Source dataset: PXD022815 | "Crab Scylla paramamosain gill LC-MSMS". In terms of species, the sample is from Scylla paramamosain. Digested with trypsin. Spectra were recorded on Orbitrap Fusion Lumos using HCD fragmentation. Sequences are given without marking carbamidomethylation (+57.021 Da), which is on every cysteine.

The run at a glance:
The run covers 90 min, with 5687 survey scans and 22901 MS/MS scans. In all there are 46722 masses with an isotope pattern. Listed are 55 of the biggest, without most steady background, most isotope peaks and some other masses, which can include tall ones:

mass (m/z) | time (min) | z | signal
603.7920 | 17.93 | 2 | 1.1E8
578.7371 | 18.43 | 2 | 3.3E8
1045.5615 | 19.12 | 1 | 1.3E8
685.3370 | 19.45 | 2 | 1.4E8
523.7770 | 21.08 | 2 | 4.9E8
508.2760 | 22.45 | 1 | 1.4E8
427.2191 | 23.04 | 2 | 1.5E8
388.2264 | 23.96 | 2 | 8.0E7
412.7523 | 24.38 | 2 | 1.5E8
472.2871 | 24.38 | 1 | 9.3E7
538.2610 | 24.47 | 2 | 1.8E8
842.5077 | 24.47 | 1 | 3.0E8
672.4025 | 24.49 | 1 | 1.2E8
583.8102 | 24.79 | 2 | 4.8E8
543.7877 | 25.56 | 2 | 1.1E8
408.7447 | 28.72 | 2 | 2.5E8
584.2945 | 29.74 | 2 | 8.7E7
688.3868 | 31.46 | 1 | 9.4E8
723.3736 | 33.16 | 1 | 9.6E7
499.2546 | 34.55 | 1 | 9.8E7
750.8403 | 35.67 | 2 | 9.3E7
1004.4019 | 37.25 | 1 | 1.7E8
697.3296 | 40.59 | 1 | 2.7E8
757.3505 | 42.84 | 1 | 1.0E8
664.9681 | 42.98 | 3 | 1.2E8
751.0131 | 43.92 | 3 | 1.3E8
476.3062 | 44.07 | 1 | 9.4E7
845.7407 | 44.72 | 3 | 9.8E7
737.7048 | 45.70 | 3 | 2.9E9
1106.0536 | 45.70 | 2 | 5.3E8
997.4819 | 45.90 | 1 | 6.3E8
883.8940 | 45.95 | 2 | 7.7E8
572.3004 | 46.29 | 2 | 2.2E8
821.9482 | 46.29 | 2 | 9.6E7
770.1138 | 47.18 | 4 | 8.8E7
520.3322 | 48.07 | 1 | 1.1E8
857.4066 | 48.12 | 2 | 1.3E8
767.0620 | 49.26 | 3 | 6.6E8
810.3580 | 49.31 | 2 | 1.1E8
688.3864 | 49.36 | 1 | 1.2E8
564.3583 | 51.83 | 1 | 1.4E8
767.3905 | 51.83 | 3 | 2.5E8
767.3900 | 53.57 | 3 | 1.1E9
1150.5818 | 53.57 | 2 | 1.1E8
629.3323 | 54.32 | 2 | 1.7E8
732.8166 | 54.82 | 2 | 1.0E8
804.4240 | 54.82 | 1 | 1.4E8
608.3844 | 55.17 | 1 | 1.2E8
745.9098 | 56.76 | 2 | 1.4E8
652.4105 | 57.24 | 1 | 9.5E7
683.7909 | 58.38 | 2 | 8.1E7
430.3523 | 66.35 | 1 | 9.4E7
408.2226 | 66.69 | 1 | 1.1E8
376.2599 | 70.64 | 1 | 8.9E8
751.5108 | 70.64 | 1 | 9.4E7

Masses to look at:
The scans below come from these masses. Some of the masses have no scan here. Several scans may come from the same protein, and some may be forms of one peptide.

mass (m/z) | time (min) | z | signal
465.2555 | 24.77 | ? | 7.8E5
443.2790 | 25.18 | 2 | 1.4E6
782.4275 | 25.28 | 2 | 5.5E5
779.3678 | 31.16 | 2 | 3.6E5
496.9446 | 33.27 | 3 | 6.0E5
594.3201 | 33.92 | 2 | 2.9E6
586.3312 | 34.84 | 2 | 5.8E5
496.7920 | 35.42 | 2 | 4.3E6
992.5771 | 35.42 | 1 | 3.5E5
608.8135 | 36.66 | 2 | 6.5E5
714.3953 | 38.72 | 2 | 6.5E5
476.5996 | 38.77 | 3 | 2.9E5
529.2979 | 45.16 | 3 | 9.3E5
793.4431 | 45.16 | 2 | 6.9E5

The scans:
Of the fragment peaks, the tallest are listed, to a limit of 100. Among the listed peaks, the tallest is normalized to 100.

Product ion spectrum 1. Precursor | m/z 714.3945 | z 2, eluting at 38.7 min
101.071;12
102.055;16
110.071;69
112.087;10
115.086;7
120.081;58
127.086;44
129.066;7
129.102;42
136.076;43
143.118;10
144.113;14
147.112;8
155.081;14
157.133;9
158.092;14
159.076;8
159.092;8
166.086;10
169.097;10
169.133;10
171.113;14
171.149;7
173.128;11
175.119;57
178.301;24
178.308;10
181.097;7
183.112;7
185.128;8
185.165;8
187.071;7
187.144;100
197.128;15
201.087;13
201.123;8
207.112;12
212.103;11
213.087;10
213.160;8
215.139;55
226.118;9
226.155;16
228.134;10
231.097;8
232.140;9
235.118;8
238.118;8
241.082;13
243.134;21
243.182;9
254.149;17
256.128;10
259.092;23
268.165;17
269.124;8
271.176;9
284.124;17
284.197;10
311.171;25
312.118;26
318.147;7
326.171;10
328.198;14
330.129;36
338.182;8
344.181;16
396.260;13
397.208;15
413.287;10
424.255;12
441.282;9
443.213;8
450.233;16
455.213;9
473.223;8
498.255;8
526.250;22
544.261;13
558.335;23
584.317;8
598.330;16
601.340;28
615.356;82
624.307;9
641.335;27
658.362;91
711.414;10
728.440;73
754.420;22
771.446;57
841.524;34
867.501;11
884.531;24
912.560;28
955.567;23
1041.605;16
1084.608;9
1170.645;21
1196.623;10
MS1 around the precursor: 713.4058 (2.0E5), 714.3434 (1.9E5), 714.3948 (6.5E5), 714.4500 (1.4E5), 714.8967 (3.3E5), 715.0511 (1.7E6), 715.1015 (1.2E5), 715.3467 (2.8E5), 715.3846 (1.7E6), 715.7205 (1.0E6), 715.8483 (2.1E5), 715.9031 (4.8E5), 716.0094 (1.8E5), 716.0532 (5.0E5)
Best candidate: TLEEAIIGPTK[Carbamyl]GR
Match probability: 85%
Source protein: Ribosome maturation protein SBDS (O3P69_015890, A0AAW0T8Q1)
Assigned peaks: y1 = 175.119 | y2 = 232.140 | y5 = 601.340 | y6 = 658.362 | y7 = 771.446 | y8 = 884.531 | y9 = 955.567 | y10 = 1084.608 | b2 = 215.139 | b3 = 344.181 | b4 = 473.223 | b5 = 544.261 | y1-NH3 = 158.092 | y5-NH3 = 584.317 | y6-NH3 = 641.335 | y7-NH3 = 754.420 | y8-NH3 = 867.501 | y11-NH3 = 1196.623 | y11-H2O 2+ = 598.330 | b2-H2O = 197.128 | b3-H2O = 326.171 | b4-H2O = 455.213 | b5-H2O = 526.250 | a2 = 187.144 | GPT-H2O internal = 238.118 | GPT internal = 256.128 | IGP internal = 268.165 | IIG internal = 284.197 | EEA-H2O internal = 312.118 | EEA internal = 330.129 | LEEA internal = 443.213 | imm. E = 102.055 | imm. R-NH3 = 112.087

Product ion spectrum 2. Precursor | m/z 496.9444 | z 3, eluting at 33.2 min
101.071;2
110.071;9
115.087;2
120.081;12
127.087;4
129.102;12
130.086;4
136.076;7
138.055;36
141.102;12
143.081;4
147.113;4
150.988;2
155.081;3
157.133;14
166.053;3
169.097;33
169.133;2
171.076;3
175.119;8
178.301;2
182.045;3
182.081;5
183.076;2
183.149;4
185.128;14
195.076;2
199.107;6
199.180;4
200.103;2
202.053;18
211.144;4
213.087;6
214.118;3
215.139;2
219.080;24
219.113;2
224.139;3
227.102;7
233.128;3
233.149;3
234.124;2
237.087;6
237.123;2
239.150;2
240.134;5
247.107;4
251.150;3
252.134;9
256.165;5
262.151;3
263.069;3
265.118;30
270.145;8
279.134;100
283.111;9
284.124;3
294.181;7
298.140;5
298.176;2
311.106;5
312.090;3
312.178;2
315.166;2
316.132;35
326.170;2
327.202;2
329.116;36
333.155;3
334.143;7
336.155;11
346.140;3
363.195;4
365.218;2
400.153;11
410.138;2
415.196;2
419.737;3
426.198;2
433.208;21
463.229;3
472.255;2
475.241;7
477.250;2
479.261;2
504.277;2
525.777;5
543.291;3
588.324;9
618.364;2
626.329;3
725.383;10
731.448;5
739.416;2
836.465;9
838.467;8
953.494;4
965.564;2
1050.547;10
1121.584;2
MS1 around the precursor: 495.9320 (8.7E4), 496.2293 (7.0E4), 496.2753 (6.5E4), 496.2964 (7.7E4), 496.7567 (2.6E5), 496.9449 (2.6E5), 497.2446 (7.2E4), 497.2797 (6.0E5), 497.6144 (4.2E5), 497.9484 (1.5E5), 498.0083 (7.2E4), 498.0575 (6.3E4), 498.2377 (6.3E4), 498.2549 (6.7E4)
Best candidate: VPEAQKPLFNAFK
Match probability: 90%
Source protein: ATP synthase subunit d, mitochondrial (O3P69_016705, A0AAW0SXV8)
Assigned peaks: y1 = 147.113 | y2 = 294.181 | y3 = 365.218 | y4 = 479.261 | y4 2+ = 240.134 | y5 = 626.329 | y6 = 739.416 | y7 = 836.465 | b3 = 326.170 | y1-H2O = 129.102 | y1-NH3 = 130.086 | a2 = 169.133 | a3 = 298.176 | imm. Q = 101.071 | imm. F = 120.081
Probable co-eluting peptide: LAALAPDIHIYHR/3 at m/z 497.28, with y1 = 175.119 | b2 = 185.128 | b3 = 256.165 | y2 = 312.178 | y3 = 475.241 | y4 = 588.324 | y5 = 725.383 | y6 = 838.467 | y7 = 953.494 | y8 = 1050.547 | y9 = 1121.584

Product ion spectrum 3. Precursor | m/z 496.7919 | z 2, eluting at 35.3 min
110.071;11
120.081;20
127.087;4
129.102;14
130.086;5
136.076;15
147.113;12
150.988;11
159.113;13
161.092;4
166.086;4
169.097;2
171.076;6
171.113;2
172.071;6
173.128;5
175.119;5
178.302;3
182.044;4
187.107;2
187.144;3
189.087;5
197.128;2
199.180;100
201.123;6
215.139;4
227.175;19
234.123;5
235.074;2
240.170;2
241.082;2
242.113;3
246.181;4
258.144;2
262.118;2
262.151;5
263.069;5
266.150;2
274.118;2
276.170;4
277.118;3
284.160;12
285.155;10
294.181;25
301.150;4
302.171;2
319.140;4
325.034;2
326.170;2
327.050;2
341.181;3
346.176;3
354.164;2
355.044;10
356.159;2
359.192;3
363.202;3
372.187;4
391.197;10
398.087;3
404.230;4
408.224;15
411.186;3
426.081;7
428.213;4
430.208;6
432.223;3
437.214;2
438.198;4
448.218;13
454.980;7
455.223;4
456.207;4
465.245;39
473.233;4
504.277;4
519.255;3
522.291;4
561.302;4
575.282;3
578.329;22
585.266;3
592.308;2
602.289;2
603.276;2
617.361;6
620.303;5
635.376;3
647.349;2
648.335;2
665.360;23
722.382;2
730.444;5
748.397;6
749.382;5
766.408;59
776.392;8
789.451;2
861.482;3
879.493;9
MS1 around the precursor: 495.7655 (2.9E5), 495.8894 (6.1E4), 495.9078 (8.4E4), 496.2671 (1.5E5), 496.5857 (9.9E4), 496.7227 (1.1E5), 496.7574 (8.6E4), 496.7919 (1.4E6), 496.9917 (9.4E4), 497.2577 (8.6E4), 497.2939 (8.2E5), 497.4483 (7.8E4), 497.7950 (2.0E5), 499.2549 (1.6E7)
Best candidate: IITSLGNFK
Match probability: 99%
Source protein: Tyrosinase copper-binding domain-containing protein (O3P69_015327, A0AAW0T3R8)
Assigned peaks: y1 = 147.113 | y2 = 294.181 | y3 = 408.224 | y4 = 465.245 | y5 = 578.329 | y6 = 665.360 | y7 = 766.408 | y8 = 879.493 | b2 = 227.175 | y1-H2O = 129.102 | y1-NH3 = 130.086 | y2-H2O = 276.170 | y3-NH3 = 391.197 | y4-NH3 = 448.218 | y5-NH3 = 561.302 | y6-H2O = 647.349 | y6-NH3 = 648.335 | y7-H2O = 748.397 | y7-NH3 = 749.382 | y8-H2O = 861.482 | a2 = 199.180 | TS-CO internal = 161.092 | TS-H2O internal = 171.076 | LG internal = 171.113 | GN internal = 172.071 | SL-CO internal = 173.128 | IT-CO internal = 187.144 | TS internal = 189.087 | IT-H2O internal = 197.128 | SL internal = 201.123 | IT internal = 215.139 | NF-CO internal = 234.123 | SLG internal = 258.144 | NF internal = 262.118 | ITS-H2O internal = 284.160 | LGN internal = 285.155 | ITS internal = 302.171 | GNF internal = 319.140 | TSLG internal = 359.192 | SLGN internal = 372.187 | LGNF internal = 432.223 | imm. F = 120.081

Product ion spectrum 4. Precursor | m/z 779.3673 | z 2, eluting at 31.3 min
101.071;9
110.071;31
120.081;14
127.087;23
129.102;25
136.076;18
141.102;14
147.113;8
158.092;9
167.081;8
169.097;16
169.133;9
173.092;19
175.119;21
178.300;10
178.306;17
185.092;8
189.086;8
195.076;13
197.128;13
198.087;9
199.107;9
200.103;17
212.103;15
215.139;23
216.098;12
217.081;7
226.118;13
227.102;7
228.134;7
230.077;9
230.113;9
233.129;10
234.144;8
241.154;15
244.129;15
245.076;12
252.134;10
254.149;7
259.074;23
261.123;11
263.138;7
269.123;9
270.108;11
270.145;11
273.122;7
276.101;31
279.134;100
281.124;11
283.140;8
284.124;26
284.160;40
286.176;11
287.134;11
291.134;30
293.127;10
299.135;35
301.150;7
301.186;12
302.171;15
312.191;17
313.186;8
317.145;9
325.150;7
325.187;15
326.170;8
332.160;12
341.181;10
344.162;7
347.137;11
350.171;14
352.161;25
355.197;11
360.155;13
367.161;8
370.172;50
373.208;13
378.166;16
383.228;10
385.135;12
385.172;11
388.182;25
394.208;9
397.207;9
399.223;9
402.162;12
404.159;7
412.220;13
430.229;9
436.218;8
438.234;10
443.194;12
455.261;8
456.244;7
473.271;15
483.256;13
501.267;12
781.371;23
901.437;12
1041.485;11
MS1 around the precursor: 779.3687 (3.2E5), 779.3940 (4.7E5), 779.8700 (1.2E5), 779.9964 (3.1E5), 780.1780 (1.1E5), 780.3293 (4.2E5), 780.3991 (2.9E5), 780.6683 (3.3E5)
Best candidate: GAM[Oxidation]QIPYPADTYSK
Match probability: 80%
Source protein: ATP synthase subunit d, mitochondrial (O3P69_016705, A0AAW0SXV8), if the peptide is right
Assigned peaks: y1 = 147.113 | y2 = 234.144 | y3 = 397.207 | y7 = 781.371 | y9 = 1041.485 | b3 = 276.101 | b4 = 404.159 | y1-H2O = 129.102 | b3-CH4SO = 212.103 | a2 = 101.071 | imm. Y = 136.076

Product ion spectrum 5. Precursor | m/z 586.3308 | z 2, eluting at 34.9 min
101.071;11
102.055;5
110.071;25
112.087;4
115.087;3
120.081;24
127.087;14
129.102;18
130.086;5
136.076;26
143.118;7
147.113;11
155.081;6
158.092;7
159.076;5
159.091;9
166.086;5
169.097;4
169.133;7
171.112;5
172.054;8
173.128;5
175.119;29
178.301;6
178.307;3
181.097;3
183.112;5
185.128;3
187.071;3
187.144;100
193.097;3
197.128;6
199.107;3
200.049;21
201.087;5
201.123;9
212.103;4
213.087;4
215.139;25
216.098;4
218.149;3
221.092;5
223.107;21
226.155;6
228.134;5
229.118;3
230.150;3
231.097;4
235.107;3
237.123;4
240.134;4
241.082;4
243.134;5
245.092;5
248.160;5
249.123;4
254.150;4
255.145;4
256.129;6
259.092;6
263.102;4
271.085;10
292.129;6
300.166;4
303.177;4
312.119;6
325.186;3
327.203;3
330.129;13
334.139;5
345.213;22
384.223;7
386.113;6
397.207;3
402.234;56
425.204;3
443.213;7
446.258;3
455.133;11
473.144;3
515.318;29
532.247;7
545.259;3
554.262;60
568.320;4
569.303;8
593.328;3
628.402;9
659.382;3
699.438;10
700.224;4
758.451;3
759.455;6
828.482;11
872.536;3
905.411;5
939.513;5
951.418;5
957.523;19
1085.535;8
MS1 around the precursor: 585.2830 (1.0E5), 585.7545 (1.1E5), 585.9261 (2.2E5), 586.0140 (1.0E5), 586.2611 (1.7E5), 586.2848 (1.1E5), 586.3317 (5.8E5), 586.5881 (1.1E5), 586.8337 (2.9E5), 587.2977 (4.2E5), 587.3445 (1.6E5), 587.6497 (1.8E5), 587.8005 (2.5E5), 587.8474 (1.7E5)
Against scan 1, this peptide measures about 256.13 Da lighter. The peaks in common include scan 1's b2. Shifted by that mass: that scan's y5 to 345.213 (y3 here), y6 to 402.234 (y4 here), y7 to 515.318 (y5 here), y8 to 628.402 (y6 here), y9 to 699.438 (y7 here).
Best candidate: TLEEAIIGPTK
Match probability: 99%
Source protein: Ribosome maturation protein SBDS (O3P69_015890, A0AAW0T8Q1)
Assigned peaks: y1 = 147.113 | y2 = 248.160 | y3 = 345.213 | y4 = 402.234 | y5 = 515.318 | y6 = 628.402 | y7 = 699.438 | y8 = 828.482 | y9 = 957.523 | b2 = 215.139 | y1-H2O = 129.102 | y1-NH3 = 130.086 | y2-H2O = 230.150 | y3-H2O = 327.203 | y4-H2O = 384.223 | y9-H2O = 939.513 | b2-H2O = 197.128 | a2 = 187.144 | GPT internal = 256.129 | EEA-H2O internal = 312.119 | EEA internal = 330.129 | LEEA internal = 443.213 | imm. E = 102.055

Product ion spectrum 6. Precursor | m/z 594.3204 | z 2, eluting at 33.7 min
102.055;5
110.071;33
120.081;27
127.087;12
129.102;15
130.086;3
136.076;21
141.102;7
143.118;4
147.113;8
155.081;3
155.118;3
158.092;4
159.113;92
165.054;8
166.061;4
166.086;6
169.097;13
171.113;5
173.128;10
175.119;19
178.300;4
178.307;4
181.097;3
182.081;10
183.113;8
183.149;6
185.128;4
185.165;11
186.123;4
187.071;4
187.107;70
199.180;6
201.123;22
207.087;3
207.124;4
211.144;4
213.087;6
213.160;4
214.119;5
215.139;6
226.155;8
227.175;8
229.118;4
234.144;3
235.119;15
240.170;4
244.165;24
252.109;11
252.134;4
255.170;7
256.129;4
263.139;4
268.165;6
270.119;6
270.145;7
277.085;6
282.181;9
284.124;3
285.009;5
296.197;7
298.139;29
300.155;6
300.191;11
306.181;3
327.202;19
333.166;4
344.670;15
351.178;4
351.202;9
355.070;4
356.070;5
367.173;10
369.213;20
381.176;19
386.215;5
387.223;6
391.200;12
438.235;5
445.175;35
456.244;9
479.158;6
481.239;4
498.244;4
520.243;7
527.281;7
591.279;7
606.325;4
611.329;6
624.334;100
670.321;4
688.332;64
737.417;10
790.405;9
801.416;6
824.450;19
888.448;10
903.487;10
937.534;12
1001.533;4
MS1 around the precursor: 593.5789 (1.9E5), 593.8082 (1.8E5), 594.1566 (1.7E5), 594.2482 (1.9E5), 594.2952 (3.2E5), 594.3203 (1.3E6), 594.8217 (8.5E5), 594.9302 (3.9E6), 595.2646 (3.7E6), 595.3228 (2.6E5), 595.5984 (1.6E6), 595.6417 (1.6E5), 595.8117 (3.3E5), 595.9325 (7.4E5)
Best candidate: SVLSLPAEM[Oxidation]PK
Match probability: 99%
Source protein: ATP synthase subunit d, mitochondrial (O3P69_016705, A0AAW0SXV8)
Assigned peaks: y1 = 147.113 | y2 = 244.165 | y3 = 391.200 | y4 = 520.243 | y5 = 591.279 | y6 = 688.332 | y6 2+ = 344.670 | y7 = 801.416 | y8 = 888.448 | y9 = 1001.533 | b2 = 187.107 | b3 = 300.191 | b4 = 387.223 | y1-H2O = 129.102 | y1-NH3 = 130.086 | y2-H2O = 226.155 | y3-CH4SO = 327.202 | y4-CH4SO = 456.244 | y5-CH4SO = 527.281 | y6-CH4SO = 624.334 | y6-H2O = 670.321 | y7-CH4SO = 737.417 | y8-CH4SO = 824.450 | y9-CH4SO = 937.534 | b2-H2O = 169.097 | b3-H2O = 282.181 | b4-H2O = 369.213 | a2 = 159.113 | PAE internal = 298.139 | PAEM[Oxidation] internal = 445.175 | imm. E = 102.055

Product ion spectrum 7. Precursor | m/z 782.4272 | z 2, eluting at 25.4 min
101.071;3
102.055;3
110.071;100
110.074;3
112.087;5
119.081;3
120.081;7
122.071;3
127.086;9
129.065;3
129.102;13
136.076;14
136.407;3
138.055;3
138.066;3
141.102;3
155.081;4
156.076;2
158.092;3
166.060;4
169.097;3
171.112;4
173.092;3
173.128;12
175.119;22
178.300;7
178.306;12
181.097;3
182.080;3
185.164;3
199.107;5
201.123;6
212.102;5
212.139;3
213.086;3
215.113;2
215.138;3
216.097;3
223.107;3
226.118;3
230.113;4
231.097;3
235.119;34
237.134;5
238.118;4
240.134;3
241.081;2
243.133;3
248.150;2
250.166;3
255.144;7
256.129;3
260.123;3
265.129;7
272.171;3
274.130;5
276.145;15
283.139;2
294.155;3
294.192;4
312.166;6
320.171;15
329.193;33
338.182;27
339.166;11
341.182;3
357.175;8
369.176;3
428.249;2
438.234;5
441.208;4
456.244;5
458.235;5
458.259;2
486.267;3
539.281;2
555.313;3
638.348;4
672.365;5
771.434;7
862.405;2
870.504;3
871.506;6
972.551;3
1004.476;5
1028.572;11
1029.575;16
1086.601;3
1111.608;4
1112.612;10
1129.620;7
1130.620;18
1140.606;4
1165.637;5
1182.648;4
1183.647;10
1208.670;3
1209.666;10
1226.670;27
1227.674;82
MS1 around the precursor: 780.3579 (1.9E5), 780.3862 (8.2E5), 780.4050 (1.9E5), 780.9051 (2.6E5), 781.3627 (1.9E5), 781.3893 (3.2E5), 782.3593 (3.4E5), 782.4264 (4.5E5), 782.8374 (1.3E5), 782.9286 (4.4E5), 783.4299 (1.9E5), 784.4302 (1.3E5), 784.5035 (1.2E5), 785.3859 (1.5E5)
Best candidate: unknown

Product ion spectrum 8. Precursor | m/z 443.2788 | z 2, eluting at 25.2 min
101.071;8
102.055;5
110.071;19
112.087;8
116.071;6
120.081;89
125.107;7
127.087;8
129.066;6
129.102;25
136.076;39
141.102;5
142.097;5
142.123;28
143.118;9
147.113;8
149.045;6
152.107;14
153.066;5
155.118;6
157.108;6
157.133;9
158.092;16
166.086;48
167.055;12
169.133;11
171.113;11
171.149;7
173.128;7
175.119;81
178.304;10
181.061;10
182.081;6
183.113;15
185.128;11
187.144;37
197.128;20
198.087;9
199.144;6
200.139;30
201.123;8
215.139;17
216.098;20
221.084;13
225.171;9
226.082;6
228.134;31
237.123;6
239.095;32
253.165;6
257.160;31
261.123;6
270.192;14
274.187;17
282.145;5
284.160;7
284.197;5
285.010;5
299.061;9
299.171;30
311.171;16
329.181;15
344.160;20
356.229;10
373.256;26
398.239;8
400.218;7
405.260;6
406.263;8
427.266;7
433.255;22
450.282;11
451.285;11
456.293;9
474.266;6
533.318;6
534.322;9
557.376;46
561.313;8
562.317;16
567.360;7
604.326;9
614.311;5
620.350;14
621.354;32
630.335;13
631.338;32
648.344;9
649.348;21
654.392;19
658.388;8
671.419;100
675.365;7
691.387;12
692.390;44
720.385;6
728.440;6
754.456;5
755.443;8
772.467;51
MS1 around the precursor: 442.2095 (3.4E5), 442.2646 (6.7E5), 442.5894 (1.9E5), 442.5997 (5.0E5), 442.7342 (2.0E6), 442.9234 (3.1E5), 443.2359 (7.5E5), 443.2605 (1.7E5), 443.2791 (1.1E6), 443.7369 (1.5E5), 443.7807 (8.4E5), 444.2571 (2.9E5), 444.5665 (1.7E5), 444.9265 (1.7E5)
Best candidate: LTNIAVVR
Match probability: 90%
Source protein: Ribosome maturation protein SBDS (O3P69_015890, A0AAW0T8Q1)
Assigned peaks: y1 = 175.119 | y2 = 274.187 | y3 = 373.256 | y5 = 557.376 | y6 = 671.419 | y7 = 772.467 | b2 = 215.139 | b3 = 329.181 | y1-H2O = 157.108 | y1-NH3 = 158.092 | y2-NH3 = 257.160 | y3-NH3 = 356.229 | y4-NH3 = 427.266 | y6-NH3 = 654.392 | y7-H2O = 754.456 | y7-NH3 = 755.443 | b2-H2O = 197.128 | b3-H2O = 311.171 | a2 = 187.144 | IAV internal = 284.197 | NIA internal = 299.171 | NIAV internal = 398.239 | TNIA internal = 400.218 | imm. R-NH3 = 112.087

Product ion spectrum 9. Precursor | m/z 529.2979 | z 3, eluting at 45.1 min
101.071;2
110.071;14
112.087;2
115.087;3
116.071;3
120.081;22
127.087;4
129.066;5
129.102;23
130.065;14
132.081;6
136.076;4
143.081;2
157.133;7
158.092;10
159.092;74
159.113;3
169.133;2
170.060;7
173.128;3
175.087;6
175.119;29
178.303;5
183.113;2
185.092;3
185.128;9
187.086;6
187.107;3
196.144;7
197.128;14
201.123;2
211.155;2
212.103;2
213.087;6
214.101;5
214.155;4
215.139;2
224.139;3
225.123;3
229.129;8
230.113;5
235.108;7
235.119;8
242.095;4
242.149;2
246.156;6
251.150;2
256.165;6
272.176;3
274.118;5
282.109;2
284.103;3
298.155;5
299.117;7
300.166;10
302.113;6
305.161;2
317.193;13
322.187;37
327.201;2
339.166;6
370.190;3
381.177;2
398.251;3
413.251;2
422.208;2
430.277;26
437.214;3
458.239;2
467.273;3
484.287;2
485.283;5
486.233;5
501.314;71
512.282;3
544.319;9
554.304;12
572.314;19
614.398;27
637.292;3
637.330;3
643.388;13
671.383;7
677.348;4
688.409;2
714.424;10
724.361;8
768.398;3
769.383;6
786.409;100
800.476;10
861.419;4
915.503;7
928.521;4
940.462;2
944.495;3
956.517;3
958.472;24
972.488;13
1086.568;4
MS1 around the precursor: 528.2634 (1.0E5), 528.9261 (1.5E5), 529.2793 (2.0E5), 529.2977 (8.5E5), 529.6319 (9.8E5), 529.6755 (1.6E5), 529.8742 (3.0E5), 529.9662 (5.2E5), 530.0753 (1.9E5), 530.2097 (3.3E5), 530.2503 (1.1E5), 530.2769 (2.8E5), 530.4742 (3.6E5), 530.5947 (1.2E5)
Best candidate: RVAASSVDWLAIAAR
Match probability: 99%
Source protein: ATP synthase subunit d, mitochondrial (O3P69_016705, A0AAW0SXV8)
Assigned peaks: y1 = 175.119 | y2 = 246.156 | y3 = 317.193 | y4 = 430.277 | y5 = 501.314 | y6 = 614.398 | y7 = 800.476 | y8 = 915.503 | b4 = 398.251 | b5 = 485.283 | b6 = 572.314 | b7 = 671.383 | b8 = 786.409 | b9 = 972.488 | y1-NH3 = 158.092 | y2-NH3 = 229.129 | y3-NH3 = 300.166 | y4-NH3 = 413.251 | y5-NH3 = 484.287 | b2-NH3 2+ = 120.081 | b5-H2O = 467.273 | b6-H2O = 554.304 | b8-H2O = 768.398 | b8-NH3 = 769.383 | a6 = 544.319 | a7 = 643.388 | a9 = 944.495 | AA-CO internal = 115.087 | AA internal = 143.081 | LA-CO internal = 157.133 | SV-CO internal = 159.113 | LA internal = 185.128 | SV internal = 187.107 | AAS-H2O internal = 212.103 | AAS internal = 230.113 | VAA internal = 242.149 | AIA internal = 256.165 | DW-CO internal = 274.118 | DW internal = 302.113 | AIAA internal = 327.201 | DWLA internal = 486.233 | imm. R-NH3 = 112.087 | imm. W = 159.092

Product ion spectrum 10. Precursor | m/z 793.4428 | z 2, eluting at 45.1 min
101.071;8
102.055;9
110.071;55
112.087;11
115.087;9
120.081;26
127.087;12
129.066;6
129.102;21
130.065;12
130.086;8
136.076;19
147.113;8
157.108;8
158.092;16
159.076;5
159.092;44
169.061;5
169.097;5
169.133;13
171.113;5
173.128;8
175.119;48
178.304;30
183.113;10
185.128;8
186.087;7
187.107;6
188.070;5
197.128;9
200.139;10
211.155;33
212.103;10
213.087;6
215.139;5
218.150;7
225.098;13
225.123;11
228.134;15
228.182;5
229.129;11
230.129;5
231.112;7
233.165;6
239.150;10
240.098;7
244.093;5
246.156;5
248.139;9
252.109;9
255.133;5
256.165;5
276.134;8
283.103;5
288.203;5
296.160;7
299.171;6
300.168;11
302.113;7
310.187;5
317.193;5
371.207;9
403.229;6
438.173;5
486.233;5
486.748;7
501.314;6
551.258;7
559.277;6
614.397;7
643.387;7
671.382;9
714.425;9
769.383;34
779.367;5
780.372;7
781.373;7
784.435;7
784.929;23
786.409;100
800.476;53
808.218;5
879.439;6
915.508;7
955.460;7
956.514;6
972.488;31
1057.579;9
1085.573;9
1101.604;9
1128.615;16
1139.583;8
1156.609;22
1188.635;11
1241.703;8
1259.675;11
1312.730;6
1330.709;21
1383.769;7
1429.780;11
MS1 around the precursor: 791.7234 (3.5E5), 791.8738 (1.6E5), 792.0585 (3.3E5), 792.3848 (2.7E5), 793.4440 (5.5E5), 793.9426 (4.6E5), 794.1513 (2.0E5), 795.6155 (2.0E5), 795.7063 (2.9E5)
Same neutral mass as scan 9, in a different charge state and at about the same time. Recurring here: that scan's b9, y1, y2, y3, y5, y6, y7 and y8.
Best candidate: RVAASSVDWLAIAAR
Match probability: 99%
Source protein: ATP synthase subunit d, mitochondrial (O3P69_016705, A0AAW0SXV8)
Assigned peaks: y1 = 175.119 | y2 = 246.156 | y3 = 317.193 | y5 = 501.314 | y6 = 614.397 | y7 = 800.476 | y8 = 915.508 | y10 = 1101.604 | y11 = 1188.635 | y12 = 1259.675 | y13 = 1330.709 | y14 = 1429.780 | b7 = 671.382 | b8 = 786.409 | b9 = 972.488 | b9 2+ = 486.748 | b10 = 1085.573 | b11 = 1156.609 | y1-H2O = 157.108 | y1-NH3 = 158.092 | y2-NH3 = 229.129 | y3-NH3 = 300.168 | b2-NH3 = 239.150 | b3-NH3 = 310.187 | b8-NH3 = 769.383 | b9-NH3 = 955.460 | b11-NH3 = 1139.583 | a2 = 228.182 | a7 = 643.387 | a10 = 1057.579 | a11 = 1128.615 | prec-H2O 2+ = 784.435 | prec-NH3 2+ = 784.929 | AS internal = 159.076 | SV-H2O internal = 169.097 | VA internal = 171.113 | LA internal = 185.128 | SV internal = 187.107 | AIA internal = 256.165 | DW internal = 302.113 | WLA internal = 371.207 | DWLA internal = 486.233 | imm. R-NH3 = 112.087 | imm. W = 159.092

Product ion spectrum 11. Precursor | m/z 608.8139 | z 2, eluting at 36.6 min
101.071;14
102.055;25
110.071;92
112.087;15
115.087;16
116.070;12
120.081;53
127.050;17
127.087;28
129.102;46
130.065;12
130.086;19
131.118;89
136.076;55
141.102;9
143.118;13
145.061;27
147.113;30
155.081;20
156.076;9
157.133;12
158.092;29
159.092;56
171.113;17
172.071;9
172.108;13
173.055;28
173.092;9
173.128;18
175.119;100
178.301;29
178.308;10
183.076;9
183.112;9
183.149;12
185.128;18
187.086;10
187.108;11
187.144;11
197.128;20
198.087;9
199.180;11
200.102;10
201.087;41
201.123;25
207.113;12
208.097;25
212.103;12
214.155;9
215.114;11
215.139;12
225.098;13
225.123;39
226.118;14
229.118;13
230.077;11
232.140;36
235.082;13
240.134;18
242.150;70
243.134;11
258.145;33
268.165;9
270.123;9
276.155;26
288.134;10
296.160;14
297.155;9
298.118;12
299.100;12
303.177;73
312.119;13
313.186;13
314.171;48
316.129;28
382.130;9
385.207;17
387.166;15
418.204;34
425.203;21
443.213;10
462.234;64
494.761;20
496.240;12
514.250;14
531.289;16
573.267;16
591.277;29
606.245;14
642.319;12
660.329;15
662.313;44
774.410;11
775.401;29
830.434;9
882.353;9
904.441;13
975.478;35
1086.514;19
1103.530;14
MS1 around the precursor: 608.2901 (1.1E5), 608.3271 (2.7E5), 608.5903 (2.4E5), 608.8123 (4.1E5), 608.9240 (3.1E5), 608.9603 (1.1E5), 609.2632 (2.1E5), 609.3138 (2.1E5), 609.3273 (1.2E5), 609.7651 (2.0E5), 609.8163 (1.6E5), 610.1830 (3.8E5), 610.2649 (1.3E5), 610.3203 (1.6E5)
Best candidate: LQAELAEWEK
Match probability: 99%
Source protein: ATP synthase subunit d, mitochondrial (O3P69_016705, A0AAW0SXV8)
Assigned peaks: y1 = 147.113 | y2 = 276.155 | y3 = 462.234 | y4 = 591.277 | y5 = 662.313 | y6 = 775.401 | y7 = 904.441 | y8 = 975.478 | y9 = 1103.530 | b2 = 242.150 | b3 = 313.186 | y1-H2O = 129.102 | y1-NH3 = 130.086 | y2-H2O = 258.145 | y4-H2O = 573.267 | y9-NH3 = 1086.514 | b2-NH3 = 225.123 | b3-NH3 = 296.160 | b4-NH3 = 425.203 | a2 = 214.155 | AEL internal = 314.171 | AELA internal = 385.207 | AEW internal = 387.166 | ELAE internal = 443.213 | imm. Q = 101.071 | imm. E = 102.055 | imm. W = 159.092

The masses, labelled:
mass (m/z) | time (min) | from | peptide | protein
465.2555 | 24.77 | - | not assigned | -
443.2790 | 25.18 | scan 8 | LTNIAVVR | Ribosome maturation protein SBDS (A0AAW0T8Q1)
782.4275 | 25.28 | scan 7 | not assigned | -
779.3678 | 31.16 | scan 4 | GAM[Oxidation]QIPYPADTYSK (uncertain) | ATP synthase subunit d, mitochondrial (A0AAW0SXV8), if the peptide is right
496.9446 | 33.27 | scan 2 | VPEAQKPLFNAFK | ATP synthase subunit d, mitochondrial (A0AAW0SXV8)
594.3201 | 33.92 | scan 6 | SVLSLPAEM[Oxidation]PK | ATP synthase subunit d, mitochondrial (A0AAW0SXV8)
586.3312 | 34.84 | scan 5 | TLEEAIIGPTK | Ribosome maturation protein SBDS (A0AAW0T8Q1)
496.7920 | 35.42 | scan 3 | IITSLGNFK | Tyrosinase copper-binding domain-containing protein (A0AAW0T3R8)
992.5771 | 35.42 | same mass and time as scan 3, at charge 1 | IITSLGNFK | Tyrosinase copper-binding domain-containing protein (A0AAW0T3R8)
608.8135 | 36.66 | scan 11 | LQAELAEWEK | ATP synthase subunit d, mitochondrial (A0AAW0SXV8)
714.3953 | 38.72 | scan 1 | TLEEAIIGPTK[Carbamyl]GR | Ribosome maturation protein SBDS (A0AAW0T8Q1)
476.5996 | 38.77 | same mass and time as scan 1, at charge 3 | TLEEAIIGPTK[Carbamyl]GR | Ribosome maturation protein SBDS (A0AAW0T8Q1)
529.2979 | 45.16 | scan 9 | RVAASSVDWLAIAAR | ATP synthase subunit d, mitochondrial (A0AAW0SXV8)
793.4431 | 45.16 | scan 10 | RVAASSVDWLAIAAR | ATP synthase subunit d, mitochondrial (A0AAW0SXV8)

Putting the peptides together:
- Scans 1, 5 and 8: 3 peptides of Ribosome maturation protein SBDS (O3P69_015890, A0AAW0T8Q1). These scans cover residues 17-24 and 223-235 of its 255 residues.
- Scans 2, 6, 9, 10 and 11: 4 peptides of ATP synthase subunit d, mitochondrial (O3P69_016705, A0AAW0SXV8). These scans cover residues 5-32, 41-51 and 115-124 of its 171 residues. Scan 4 may belong here too.